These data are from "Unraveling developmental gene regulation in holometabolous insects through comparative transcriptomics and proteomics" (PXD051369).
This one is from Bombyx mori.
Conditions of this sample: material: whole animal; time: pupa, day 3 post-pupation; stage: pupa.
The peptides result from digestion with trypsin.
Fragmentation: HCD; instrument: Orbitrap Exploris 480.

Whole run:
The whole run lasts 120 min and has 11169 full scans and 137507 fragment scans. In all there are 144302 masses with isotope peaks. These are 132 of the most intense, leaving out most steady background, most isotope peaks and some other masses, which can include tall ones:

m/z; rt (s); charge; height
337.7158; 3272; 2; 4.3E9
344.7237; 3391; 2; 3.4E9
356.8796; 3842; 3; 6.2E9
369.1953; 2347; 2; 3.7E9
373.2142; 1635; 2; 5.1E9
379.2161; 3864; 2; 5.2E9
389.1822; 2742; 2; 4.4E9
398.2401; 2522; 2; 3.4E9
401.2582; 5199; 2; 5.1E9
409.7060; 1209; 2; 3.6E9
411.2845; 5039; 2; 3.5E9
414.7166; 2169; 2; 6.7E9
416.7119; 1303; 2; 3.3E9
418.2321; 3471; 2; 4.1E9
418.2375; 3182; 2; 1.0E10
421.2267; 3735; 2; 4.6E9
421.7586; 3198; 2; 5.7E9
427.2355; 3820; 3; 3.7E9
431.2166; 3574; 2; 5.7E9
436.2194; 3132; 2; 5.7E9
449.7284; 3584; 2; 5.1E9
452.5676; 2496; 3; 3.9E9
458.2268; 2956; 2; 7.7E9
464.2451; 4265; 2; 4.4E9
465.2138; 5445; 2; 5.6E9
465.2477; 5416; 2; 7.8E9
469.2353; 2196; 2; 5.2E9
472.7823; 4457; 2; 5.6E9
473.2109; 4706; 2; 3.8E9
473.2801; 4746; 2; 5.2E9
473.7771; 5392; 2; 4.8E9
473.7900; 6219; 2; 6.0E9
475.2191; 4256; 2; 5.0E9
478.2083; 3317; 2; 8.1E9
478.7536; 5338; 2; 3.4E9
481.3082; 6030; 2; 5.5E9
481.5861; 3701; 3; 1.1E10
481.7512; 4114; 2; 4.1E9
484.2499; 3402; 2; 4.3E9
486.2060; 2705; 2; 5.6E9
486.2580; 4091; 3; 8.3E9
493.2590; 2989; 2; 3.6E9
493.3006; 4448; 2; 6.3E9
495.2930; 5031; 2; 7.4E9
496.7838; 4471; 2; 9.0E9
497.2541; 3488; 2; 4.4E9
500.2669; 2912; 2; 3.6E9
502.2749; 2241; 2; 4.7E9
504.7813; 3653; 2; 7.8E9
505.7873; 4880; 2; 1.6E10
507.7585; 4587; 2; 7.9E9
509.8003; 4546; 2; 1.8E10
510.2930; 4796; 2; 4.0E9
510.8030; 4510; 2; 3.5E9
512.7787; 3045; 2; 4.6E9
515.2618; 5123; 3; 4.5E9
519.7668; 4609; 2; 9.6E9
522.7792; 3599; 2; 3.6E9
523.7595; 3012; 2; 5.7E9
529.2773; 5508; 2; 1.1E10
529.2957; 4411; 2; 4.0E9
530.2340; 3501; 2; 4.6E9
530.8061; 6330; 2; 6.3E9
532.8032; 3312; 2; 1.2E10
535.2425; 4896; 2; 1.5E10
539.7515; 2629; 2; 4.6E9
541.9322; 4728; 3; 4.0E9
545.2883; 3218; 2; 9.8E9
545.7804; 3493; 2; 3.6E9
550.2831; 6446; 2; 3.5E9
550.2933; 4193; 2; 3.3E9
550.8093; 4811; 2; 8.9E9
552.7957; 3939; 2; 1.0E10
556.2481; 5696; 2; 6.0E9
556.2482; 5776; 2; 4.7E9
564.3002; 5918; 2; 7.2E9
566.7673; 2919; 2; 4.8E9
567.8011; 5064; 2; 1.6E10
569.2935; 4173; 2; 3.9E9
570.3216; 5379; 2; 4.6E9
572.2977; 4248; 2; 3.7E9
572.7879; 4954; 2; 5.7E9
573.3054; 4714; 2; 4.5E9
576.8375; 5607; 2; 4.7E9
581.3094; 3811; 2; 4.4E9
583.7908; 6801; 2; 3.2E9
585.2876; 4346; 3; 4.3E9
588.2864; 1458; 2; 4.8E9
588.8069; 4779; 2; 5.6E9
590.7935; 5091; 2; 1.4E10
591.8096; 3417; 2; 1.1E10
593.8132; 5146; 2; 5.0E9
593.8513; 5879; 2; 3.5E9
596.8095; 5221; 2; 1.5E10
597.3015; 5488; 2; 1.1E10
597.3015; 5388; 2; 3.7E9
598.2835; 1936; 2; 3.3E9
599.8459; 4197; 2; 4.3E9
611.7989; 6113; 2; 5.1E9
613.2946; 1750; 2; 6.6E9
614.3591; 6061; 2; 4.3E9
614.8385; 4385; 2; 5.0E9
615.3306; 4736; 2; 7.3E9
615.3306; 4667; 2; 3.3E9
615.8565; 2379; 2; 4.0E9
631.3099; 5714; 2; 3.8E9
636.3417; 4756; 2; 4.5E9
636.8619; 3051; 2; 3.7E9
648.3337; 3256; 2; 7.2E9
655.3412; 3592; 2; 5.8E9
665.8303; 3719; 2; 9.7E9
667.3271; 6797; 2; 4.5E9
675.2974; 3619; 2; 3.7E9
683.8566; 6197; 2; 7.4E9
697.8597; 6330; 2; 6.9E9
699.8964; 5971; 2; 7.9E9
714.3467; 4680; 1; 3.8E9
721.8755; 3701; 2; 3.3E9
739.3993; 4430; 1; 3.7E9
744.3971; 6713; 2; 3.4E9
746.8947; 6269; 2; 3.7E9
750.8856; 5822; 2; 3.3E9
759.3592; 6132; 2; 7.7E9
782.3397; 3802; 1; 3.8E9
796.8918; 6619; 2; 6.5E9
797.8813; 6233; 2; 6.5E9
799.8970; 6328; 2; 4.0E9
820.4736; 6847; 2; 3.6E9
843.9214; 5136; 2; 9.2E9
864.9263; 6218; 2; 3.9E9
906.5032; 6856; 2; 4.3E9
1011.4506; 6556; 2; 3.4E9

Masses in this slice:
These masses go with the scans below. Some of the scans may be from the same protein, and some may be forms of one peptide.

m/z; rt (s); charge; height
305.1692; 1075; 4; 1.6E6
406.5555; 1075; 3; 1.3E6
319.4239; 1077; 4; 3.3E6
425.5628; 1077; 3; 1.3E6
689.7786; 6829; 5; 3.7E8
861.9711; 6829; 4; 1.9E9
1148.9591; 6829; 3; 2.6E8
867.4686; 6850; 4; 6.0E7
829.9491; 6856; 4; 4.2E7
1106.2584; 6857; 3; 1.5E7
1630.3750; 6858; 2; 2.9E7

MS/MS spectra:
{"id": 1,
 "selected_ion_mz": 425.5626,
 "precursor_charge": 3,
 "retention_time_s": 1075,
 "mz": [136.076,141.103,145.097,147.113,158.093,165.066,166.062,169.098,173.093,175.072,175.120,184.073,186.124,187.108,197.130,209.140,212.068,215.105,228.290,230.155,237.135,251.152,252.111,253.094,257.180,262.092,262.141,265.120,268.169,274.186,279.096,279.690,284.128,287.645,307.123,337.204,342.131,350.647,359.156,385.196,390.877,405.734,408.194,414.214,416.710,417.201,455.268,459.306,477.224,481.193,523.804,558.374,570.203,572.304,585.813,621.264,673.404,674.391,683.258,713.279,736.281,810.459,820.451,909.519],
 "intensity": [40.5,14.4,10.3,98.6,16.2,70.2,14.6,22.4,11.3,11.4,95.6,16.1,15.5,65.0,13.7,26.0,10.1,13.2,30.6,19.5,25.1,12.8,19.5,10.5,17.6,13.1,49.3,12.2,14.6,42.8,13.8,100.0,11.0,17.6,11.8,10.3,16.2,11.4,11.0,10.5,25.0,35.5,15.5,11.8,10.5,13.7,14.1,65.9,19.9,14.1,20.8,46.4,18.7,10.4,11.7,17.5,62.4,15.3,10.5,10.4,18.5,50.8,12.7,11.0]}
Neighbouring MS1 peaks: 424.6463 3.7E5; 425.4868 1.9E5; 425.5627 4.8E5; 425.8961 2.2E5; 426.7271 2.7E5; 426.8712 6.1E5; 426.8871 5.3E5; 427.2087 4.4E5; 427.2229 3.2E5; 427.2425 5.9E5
Best candidate: NNHVHDVK(+57.02)VR
Confidence: 90%
Protein: Arylphorin (733005, Q1HPP4)
Fragment matches: y1-NH3 = 158.093, y1 = 175.120, b2-NH3 = 212.068, y3++ = 230.155, y2 = 274.186, y4++ = 279.690, y5++ = 337.204, b6-NH3++ = 350.647, b6++ = 359.156, y6++ = 405.734, y7++ = 455.268, y3 = 459.306, y8++ = 523.804, y4 = 558.374, y9-NH3++ = 572.304, y5 = 673.404, y6 = 810.459, y7 = 909.519

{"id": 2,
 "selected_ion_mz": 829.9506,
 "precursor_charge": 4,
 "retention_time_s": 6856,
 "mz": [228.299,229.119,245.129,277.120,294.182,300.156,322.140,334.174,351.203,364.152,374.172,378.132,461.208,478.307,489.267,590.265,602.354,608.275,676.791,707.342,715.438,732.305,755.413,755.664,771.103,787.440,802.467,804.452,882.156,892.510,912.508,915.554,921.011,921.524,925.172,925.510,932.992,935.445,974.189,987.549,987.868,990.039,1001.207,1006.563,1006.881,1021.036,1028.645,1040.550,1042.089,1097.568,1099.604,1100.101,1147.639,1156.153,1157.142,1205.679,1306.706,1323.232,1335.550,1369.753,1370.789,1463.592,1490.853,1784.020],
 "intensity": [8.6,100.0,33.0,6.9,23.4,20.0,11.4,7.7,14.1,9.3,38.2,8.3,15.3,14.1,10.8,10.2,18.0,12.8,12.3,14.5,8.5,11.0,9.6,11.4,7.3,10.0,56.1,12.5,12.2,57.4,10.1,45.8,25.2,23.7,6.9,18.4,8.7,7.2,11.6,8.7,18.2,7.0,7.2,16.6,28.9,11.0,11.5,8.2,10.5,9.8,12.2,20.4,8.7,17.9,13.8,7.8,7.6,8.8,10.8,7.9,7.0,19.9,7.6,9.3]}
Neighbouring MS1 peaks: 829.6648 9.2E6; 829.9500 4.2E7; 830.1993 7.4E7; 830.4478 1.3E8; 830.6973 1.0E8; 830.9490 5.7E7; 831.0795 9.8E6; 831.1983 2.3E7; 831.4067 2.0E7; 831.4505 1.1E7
Best candidate: DLAPFESFVLDNK(+57.02)PLGFPLDRPVVDALFK
Confidence: 40%
Protein: Arylphorin (733005, Q1HPP4), if the peptide is right
Fragment matches: b2 = 229.119, y2 = 294.182, b3 = 300.156, internal SFV = 334.174, internal FES = 364.152, internal PFE = 374.172, internal PFES = 461.208, y4 = 478.307, internal PFESF = 608.275, internal PFESFV = 707.342, y20+++ = 771.103, y14++ = 787.440, y23+++ = 882.156, y16++ = 892.510, y24+++ = 925.172, y24+++ isotope = 925.510, y25+++ = 974.189, y18++ = 1042.089, y19++ = 1099.604, y19++ isotope = 1100.101, y20-NH3++ = 1147.639, y20++ = 1156.153, y21++ = 1205.679, y16 = 1784.020

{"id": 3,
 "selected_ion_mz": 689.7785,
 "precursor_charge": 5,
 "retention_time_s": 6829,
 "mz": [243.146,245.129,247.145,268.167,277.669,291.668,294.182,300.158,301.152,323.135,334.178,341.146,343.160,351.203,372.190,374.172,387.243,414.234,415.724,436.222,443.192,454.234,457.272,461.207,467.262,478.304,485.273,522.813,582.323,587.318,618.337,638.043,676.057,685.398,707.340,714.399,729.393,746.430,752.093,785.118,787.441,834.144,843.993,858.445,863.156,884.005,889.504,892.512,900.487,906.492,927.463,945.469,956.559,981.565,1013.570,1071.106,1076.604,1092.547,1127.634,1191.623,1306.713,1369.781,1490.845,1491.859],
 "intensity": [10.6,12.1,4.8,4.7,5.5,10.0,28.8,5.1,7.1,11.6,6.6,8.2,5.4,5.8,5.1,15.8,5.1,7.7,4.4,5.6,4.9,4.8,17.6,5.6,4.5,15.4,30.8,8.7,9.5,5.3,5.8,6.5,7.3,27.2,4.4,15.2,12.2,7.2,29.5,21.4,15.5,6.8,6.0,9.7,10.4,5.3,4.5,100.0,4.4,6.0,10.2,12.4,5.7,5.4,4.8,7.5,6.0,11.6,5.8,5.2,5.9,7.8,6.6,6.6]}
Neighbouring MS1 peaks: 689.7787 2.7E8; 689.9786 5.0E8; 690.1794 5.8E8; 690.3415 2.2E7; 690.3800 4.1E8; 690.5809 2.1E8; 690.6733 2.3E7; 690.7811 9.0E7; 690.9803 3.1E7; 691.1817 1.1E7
Best candidate: GKDLAPFESFVLDNKPLGFPLDRPVVDALFK
Confidence: 99%
Protein: Arylphorin (733005, Q1HPP4)
Fragment matches: internal NK = 243.146, internal PF = 245.129, internal FV = 247.145, internal PLG = 268.167, b6++ = 291.668, y2 = 294.182, internal DLA = 300.158, b3 = 301.152, internal SFV = 334.178, internal LDN = 343.160, internal PFE = 374.172, b4 = 414.234, y12+++ = 457.272, internal PFES = 461.207, b5-H2O = 467.262, y4 = 478.304, b5 = 485.273, y9++ = 522.813, b6 = 582.323, y17+++ = 638.043, y18+++ = 676.057, y12++ = 685.398, internal PFESFV = 707.340, y19+++ = 714.399, b7 = 729.393, y20+++ = 752.093, y21+++ = 785.118, y14++ = 787.441, y22+++ = 834.144, y15++ = 843.993, b8 = 858.445, y23+++ = 863.156, y16-NH3++ = 884.005, y16++ = 892.512, b9-H2O = 927.463, b9 = 945.469, y17++ = 956.559, y18++ = 1013.570, y19++ = 1071.106, b10 = 1092.547, y20++ = 1127.634, b11 = 1191.623, y12 = 1369.781

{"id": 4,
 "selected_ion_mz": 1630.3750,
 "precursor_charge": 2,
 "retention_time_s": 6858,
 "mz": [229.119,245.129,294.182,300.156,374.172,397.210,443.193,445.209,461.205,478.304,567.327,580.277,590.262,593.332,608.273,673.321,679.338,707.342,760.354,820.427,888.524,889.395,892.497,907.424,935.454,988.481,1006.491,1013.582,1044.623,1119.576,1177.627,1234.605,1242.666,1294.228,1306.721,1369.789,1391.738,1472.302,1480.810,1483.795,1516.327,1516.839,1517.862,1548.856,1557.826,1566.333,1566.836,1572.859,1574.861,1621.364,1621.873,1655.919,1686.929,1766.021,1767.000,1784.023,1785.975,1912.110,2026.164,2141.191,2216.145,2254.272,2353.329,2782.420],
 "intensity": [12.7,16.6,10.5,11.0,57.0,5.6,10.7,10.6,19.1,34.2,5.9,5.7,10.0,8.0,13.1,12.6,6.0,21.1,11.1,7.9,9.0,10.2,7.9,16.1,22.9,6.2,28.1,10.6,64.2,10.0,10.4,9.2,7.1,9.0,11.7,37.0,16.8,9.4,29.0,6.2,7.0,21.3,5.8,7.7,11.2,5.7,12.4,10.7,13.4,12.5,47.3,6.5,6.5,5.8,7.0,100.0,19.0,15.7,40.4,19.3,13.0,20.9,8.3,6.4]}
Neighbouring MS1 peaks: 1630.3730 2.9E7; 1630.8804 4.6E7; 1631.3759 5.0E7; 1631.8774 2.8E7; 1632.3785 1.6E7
Against scan 3, the neutral mass is about 185.12 Da lighter. The peaks in common include scan 3's y2, y4, y12 and y18++. Shifted by that mass: scan 3's b4 to 229.119 (b2 here), b5 to 300.156 (b3 here), b6 to 397.210 (b4 here), b8 to 673.321 (b6 here), b9 to 760.354 (b7 here).
Best candidate: DLAPFESFVLDNKPLGFPLDRPVVDALFK
Confidence: 99%
Protein: Arylphorin (733005, Q1HPP4)
Fragment matches: b2 = 229.119, internal PF = 245.129, y2 = 294.182, b3 = 300.156, internal PFE = 374.172, b4 = 397.210, internal APFE = 445.209, internal PFES = 461.205, y4 = 478.304, y5 = 593.332, internal PFESF = 608.273, b6 = 673.321, internal PFESFV = 707.342, b7 = 760.354, y8 = 888.524, b8 = 907.424, b9-H2O = 988.481, b9 = 1006.491, y18++ = 1013.582, y9 = 1044.623, b10 = 1119.576, b21-H2O++ = 1177.627, b11 = 1234.605, y23++ = 1294.228, y12 = 1369.789, b25++ = 1391.738, y26-NH3++ = 1472.302, y26++ = 1480.810, b27++ = 1483.795, y27++ = 1516.327, y13 = 1516.839, y28++ = 1572.859, precursor-H2O++ = 1621.364, precursor-NH3++ = 1621.873, y16-H2O = 1766.021, y16-NH3 = 1767.000, y16 = 1784.023, y17 = 1912.110, y18 = 2026.164, y19 = 2141.191, b20 = 2216.145, y20 = 2254.272, y21 = 2353.329

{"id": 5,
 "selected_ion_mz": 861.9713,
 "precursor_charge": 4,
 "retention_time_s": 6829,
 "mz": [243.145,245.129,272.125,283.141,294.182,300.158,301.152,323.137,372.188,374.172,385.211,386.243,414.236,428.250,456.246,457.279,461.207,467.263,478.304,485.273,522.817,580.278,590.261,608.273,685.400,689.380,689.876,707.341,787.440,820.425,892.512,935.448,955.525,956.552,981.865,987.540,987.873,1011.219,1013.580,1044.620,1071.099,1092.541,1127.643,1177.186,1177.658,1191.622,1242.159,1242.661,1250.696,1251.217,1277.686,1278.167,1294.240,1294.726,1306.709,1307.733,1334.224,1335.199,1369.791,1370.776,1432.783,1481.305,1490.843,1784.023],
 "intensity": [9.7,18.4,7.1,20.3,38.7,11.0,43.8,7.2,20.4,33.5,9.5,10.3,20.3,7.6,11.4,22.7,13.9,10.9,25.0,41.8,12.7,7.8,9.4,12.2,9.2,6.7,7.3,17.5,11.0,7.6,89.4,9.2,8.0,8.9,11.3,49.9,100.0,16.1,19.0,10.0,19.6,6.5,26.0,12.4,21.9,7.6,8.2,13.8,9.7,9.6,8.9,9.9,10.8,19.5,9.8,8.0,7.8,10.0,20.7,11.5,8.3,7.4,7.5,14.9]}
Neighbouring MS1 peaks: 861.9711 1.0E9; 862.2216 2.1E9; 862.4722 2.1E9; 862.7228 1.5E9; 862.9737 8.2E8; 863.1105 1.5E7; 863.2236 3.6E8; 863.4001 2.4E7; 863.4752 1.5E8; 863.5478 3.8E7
The same neutral mass as scan 3, in a different charge state and at about the same time. Recurring here: that scan's y12, y12++, y14++, y16++, y17++, y18++, y19++ and y20++.
Best candidate: GKDLAPFESFVLDNKPLGFPLDRPVVDALFK
Confidence: 99%
Protein: Arylphorin (733005, Q1HPP4)
Fragment matches: internal NK = 243.145, internal PF = 245.129, b3-H2O = 283.141, y2 = 294.182, internal DLA = 300.158, b3 = 301.152, internal PFE = 374.172, internal VVDA = 385.211, a4 = 386.243, b4 = 414.236, internal KDLA = 428.250, a5 = 457.279, internal PFES = 461.207, b5-H2O = 467.263, y4 = 478.304, b5 = 485.273, y9++ = 522.817, internal PFESF = 608.273, y12++ = 685.400, internal PFESFV = 707.341, y14++ = 787.440, y16++ = 892.512, y17++ = 956.552, y26+++ = 987.540, y26+++ isotope = 987.873, y27+++ = 1011.219, y18++ = 1013.580, y9 = 1044.620, y19++ = 1071.099, b10 = 1092.541, y20++ = 1127.643, y21++ = 1177.186, b11 = 1191.622, y22++ = 1250.696, y23++ = 1294.240, y12 = 1369.791, y16 = 1784.023

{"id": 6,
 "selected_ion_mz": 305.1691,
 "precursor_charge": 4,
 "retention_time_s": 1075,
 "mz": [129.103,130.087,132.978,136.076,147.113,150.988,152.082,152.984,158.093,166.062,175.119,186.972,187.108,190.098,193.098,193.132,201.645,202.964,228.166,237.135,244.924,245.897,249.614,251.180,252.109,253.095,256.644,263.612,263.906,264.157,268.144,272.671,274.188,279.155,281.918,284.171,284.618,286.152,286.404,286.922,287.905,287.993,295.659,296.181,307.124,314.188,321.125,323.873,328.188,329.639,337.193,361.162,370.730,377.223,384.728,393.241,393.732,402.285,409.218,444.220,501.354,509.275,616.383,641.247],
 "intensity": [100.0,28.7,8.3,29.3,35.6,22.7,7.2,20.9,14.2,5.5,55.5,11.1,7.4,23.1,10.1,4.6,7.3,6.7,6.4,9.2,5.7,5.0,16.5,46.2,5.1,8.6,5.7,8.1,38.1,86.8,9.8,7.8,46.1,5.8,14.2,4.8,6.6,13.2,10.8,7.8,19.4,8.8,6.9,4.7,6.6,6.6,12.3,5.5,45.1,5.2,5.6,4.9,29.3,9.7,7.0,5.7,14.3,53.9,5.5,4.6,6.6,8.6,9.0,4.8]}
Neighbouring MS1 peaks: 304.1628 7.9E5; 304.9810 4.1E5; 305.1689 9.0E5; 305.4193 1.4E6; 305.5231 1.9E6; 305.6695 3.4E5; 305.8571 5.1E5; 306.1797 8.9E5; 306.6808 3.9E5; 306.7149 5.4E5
Against scan 1, this peptide measures about 57.02 Da lighter. Shared peaks include scan 1's y1 and y2. Shifted by that mass, divided by the ion's charge: that scan's y3 to 402.285, y3++ to 201.645, y4 to 501.354, y4++ to 251.180, y5 to 616.383.
Best candidate: NNHVHDVKVR
Confidence: 99%
Protein: Arylphorin (733005, Q1HPP4)
Fragment matches: y1-NH3 = 158.093, y1 = 175.119, y3-NH3++ = 193.132, y3++ = 201.645, y4++ = 251.180, y2 = 274.188, y6++ = 377.223, y3 = 402.285, y4 = 501.354, y5 = 616.383

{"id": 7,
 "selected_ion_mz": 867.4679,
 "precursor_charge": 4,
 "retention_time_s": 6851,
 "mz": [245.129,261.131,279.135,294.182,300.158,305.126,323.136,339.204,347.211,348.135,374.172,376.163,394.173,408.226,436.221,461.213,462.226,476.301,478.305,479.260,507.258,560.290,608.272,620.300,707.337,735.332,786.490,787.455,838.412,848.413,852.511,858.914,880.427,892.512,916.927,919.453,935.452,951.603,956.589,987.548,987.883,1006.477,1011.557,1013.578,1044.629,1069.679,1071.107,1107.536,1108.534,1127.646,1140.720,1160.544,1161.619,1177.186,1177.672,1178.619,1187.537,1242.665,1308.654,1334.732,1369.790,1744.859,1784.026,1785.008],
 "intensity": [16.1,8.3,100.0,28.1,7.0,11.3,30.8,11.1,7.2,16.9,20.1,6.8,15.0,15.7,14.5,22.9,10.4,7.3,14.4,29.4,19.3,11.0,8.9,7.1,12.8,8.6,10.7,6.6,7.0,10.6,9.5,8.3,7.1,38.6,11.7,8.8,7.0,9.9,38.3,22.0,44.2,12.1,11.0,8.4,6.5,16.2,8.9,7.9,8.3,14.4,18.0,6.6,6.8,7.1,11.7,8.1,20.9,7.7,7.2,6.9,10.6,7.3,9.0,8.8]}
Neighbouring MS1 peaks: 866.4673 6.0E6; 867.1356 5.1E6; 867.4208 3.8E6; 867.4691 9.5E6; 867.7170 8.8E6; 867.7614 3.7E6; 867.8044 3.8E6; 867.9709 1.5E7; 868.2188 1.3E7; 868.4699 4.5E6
Best candidate: GKDLAPFESFVLDNKPLGFPLDRPVVDALFK with a sodium ion in place of a proton (+21.982 Da); the site is not settled
Confidence: 40%
Protein: Arylphorin (733005, Q1HPP4), if the peptide is right
Fragment matches: b5-H2O++ = 245.129, y2 = 294.182, internal DAL = 300.158, b3-H2O = 305.126, b3 = 323.136, internal PFE = 374.172, a4 = 408.226, b4 = 436.221, y4 = 478.305, a5 = 479.260, b5 = 507.258, y14++ = 787.455, b8 = 880.427, y16++ = 892.512, y26+++ = 987.548, y26+++ isotope = 987.883, y18++ = 1013.578, y9 = 1044.629, y19++ = 1071.107, y20++ = 1127.646, y21++ = 1177.186, b12-H2O = 1308.654, y12 = 1369.790, y16 = 1784.026

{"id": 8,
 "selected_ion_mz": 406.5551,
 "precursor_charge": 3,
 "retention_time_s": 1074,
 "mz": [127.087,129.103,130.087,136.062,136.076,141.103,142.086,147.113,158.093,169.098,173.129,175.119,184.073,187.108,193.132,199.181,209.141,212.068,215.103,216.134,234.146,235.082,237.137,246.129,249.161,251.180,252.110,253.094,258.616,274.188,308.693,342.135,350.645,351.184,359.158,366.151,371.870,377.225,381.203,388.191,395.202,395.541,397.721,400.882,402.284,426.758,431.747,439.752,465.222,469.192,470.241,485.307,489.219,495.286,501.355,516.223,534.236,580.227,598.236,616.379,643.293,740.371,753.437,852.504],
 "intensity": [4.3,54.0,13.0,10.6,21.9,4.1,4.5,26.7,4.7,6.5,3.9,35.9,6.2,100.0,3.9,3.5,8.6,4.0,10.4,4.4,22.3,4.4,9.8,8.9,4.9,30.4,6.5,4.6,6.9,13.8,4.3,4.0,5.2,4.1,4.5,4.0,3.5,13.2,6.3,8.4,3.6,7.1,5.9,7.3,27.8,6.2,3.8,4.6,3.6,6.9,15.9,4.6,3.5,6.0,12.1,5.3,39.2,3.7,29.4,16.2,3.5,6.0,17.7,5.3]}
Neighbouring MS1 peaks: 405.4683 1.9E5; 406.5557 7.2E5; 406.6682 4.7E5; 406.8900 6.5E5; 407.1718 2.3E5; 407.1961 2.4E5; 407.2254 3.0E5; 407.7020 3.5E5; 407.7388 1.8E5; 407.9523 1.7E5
Same neutral mass as scan 6, in a different charge state and at about the same time. Recurring here: scan 6's y1, y2, y3, y4, y4++, y5 and y6++.
Best candidate: NNHVHDVKVR
Confidence: 99%
Protein: Arylphorin (733005, Q1HPP4)
Fragment matches: y1-NH3 = 158.093, y1 = 175.119, y3-NH3++ = 193.132, b2-NH3 = 212.068, y4++ = 251.180, y2 = 274.188, y5++ = 308.693, b6-NH3++ = 350.645, b6++ = 359.158, b3 = 366.151, y6++ = 377.225, precursor-NH3+++ = 400.882, y3 = 402.284, y7++ = 426.758, b4 = 465.222, internal HVHD = 489.219, y8++ = 495.286, y4 = 501.355, y5 = 616.379, y6 = 753.437, y7 = 852.504

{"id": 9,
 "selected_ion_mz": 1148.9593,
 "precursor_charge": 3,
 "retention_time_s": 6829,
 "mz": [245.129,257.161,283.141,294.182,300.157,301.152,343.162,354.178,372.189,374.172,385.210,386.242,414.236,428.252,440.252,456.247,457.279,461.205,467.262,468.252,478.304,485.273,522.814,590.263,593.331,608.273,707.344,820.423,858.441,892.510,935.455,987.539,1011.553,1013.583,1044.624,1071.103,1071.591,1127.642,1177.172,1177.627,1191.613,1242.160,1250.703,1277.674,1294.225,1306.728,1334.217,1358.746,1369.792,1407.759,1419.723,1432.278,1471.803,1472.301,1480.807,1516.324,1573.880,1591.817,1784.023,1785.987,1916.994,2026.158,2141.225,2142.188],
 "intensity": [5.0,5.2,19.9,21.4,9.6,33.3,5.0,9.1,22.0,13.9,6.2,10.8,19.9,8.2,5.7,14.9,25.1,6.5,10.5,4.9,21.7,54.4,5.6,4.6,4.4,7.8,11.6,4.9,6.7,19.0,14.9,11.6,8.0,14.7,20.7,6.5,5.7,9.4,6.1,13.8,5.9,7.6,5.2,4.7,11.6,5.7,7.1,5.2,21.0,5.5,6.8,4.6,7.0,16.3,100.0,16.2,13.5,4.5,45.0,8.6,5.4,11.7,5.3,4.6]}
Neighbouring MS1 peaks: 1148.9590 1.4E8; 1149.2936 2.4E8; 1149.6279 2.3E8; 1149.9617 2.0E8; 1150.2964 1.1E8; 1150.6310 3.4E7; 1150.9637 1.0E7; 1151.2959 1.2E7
Same neutral mass as scan 5, in a different charge state and at about the same time. The peaks in common include that scan's y16, y16++, y18++, y19++, y20++, y21++, y22++ and y23++.
Best candidate: GKDLAPFESFVLDNKPLGFPLDRPVVDALFK
Confidence: 99%
Protein: Arylphorin (733005, Q1HPP4)
Fragment matches: internal PF = 245.129, b3-H2O = 283.141, y2 = 294.182, internal DLA = 300.157, b3 = 301.152, internal LDN = 343.162, internal PFE = 374.172, internal VVDA = 385.210, a4 = 386.242, b4 = 414.236, internal KDLA = 428.252, a5 = 457.279, internal PFES = 461.205, b5-H2O = 467.262, y4 = 478.304, b5 = 485.273, y9++ = 522.814, y5 = 593.331, internal PFESF = 608.273, internal PFESFV = 707.344, b8 = 858.441, y16++ = 892.510, y18++ = 1013.583, y9 = 1044.624, y19++ = 1071.103, y20++ = 1127.642, y21++ = 1177.172, b11 = 1191.613, y22++ = 1250.703, y23++ = 1294.225, y24++ = 1358.746, y12 = 1369.792, b13 = 1419.723, y25++ = 1432.278, y26-H2O++ = 1471.803, y26-NH3++ = 1472.301, y26++ = 1480.807, y27++ = 1516.324, y14 = 1573.880, y16 = 1784.023, y18 = 2026.158

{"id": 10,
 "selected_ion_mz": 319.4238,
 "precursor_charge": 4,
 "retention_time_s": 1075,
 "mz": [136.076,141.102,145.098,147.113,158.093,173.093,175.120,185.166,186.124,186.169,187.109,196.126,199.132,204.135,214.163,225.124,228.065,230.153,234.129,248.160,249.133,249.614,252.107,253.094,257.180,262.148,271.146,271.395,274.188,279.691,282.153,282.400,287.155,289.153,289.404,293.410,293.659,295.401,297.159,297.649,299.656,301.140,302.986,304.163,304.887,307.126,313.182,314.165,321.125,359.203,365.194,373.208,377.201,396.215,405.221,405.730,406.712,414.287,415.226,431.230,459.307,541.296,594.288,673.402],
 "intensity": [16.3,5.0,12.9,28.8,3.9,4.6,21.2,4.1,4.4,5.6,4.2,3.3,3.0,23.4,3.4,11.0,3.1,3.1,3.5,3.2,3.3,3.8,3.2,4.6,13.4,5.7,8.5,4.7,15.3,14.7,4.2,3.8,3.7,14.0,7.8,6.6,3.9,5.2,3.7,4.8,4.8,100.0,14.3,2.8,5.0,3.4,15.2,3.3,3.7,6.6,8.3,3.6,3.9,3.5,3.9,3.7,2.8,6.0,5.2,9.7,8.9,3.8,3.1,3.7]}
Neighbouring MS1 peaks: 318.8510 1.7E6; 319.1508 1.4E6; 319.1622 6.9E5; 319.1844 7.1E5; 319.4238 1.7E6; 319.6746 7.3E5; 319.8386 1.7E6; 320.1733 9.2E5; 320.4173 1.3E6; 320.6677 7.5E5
Best candidate: NNHVHDVK(+57.02)VR
Confidence: 40%
Protein: Arylphorin (733005, Q1HPP4), if the peptide is right
Fragment matches: y1-NH3 = 158.093, y1 = 175.120, y3++ = 230.153, y2 = 274.188, y4++ = 279.691, y6++ = 405.730, y3 = 459.307, y5 = 673.402

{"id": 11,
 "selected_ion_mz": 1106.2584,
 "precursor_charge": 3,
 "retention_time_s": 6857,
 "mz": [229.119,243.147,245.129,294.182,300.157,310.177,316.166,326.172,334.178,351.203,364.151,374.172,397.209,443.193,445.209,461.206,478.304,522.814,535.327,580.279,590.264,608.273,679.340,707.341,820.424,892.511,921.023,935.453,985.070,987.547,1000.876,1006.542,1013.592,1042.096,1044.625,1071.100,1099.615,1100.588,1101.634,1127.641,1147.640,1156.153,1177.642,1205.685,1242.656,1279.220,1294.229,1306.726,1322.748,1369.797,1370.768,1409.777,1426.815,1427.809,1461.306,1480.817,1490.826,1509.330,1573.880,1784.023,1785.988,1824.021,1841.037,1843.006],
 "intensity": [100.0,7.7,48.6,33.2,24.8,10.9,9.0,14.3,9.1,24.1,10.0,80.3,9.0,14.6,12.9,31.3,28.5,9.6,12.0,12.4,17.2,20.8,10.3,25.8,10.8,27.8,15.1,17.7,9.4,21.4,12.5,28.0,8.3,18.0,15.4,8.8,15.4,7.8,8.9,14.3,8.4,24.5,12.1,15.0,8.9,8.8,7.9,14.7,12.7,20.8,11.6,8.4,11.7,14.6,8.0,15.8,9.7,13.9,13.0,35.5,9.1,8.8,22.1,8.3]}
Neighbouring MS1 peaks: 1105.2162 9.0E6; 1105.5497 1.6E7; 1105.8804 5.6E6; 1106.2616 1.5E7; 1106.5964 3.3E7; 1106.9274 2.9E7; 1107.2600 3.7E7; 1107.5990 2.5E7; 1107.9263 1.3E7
Compared with scan 4, the neutral mass is about 57.02 Da heavier. Shared peaks include that scan's b2, b3, b4, y2, y4, y9, y12 and y16. Shifted by that mass, divided by the ion's charge: that scan's y13 to 1573.880 (y14 here), y18++ to 1042.096, y23++ to 1322.748, y26++ to 1509.330.
Best candidate: DLAPFESFVLDNK(+57.02)PLGFPLDRPVVDALFK
Confidence: 65%
Protein: Arylphorin (733005, Q1HPP4), if the peptide is right
Fragment matches: b2 = 229.119, y2 = 294.182, b3 = 300.157, internal APF = 316.166, internal PLD = 326.172, internal SFV = 334.178, internal FES = 364.151, internal PFE = 374.172, b4 = 397.209, internal APFE = 445.209, internal PFES = 461.206, y4 = 478.304, y9++ = 522.814, internal PFESF = 608.273, internal PFESFV = 707.341, y16++ = 892.511, y17++ = 985.070, y26+++ = 1006.542, y18++ = 1042.096, y9 = 1044.625, y19++ = 1099.615, precursor-NH3+++ = 1100.588, y20-NH3++ = 1147.640, y20++ = 1156.153, y21++ = 1205.685, y22++ = 1279.220, y23++ = 1322.748, y12 = 1369.797, y26++ = 1509.330, y14 = 1573.880, y16 = 1784.023

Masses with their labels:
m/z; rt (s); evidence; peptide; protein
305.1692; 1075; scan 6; NNHVHDVKVR; Arylphorin (Q1HPP4)
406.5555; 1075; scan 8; NNHVHDVKVR; Arylphorin (Q1HPP4)
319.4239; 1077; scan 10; NNHVHDVK(+57.02)VR (only a guess); Arylphorin (Q1HPP4), if the peptide is right
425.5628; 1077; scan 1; NNHVHDVK(+57.02)VR; Arylphorin (Q1HPP4)
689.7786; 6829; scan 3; GKDLAPFESFVLDNKPLGFPLDRPVVDALFK; Arylphorin (Q1HPP4)
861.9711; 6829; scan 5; GKDLAPFESFVLDNKPLGFPLDRPVVDALFK; Arylphorin (Q1HPP4)
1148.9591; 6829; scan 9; GKDLAPFESFVLDNKPLGFPLDRPVVDALFK; Arylphorin (Q1HPP4)
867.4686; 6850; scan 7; GKDLAPFESFVLDNKPLGFPLDRPVVDALFK + a sodium ion in place of a proton (+21.982 Da) (site open) (only a guess); Arylphorin (Q1HPP4), if the peptide is right
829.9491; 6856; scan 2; DLAPFESFVLDNK(+57.02)PLGFPLDRPVVDALFK (only a guess); Arylphorin (Q1HPP4), if the peptide is right
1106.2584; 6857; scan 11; DLAPFESFVLDNK(+57.02)PLGFPLDRPVVDALFK (uncertain); Arylphorin (Q1HPP4), if the peptide is right
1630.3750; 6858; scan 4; DLAPFESFVLDNKPLGFPLDRPVVDALFK; Arylphorin (Q1HPP4)

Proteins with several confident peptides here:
- Scans 1, 3, 4, 5, 6, 8 and 9: 3 peptides of Arylphorin (733005, Q1HPP4). These scans cover residues 492-501 and 636-666 of its 703 residues. Scans 2, 7, 10 and 11 may belong here too.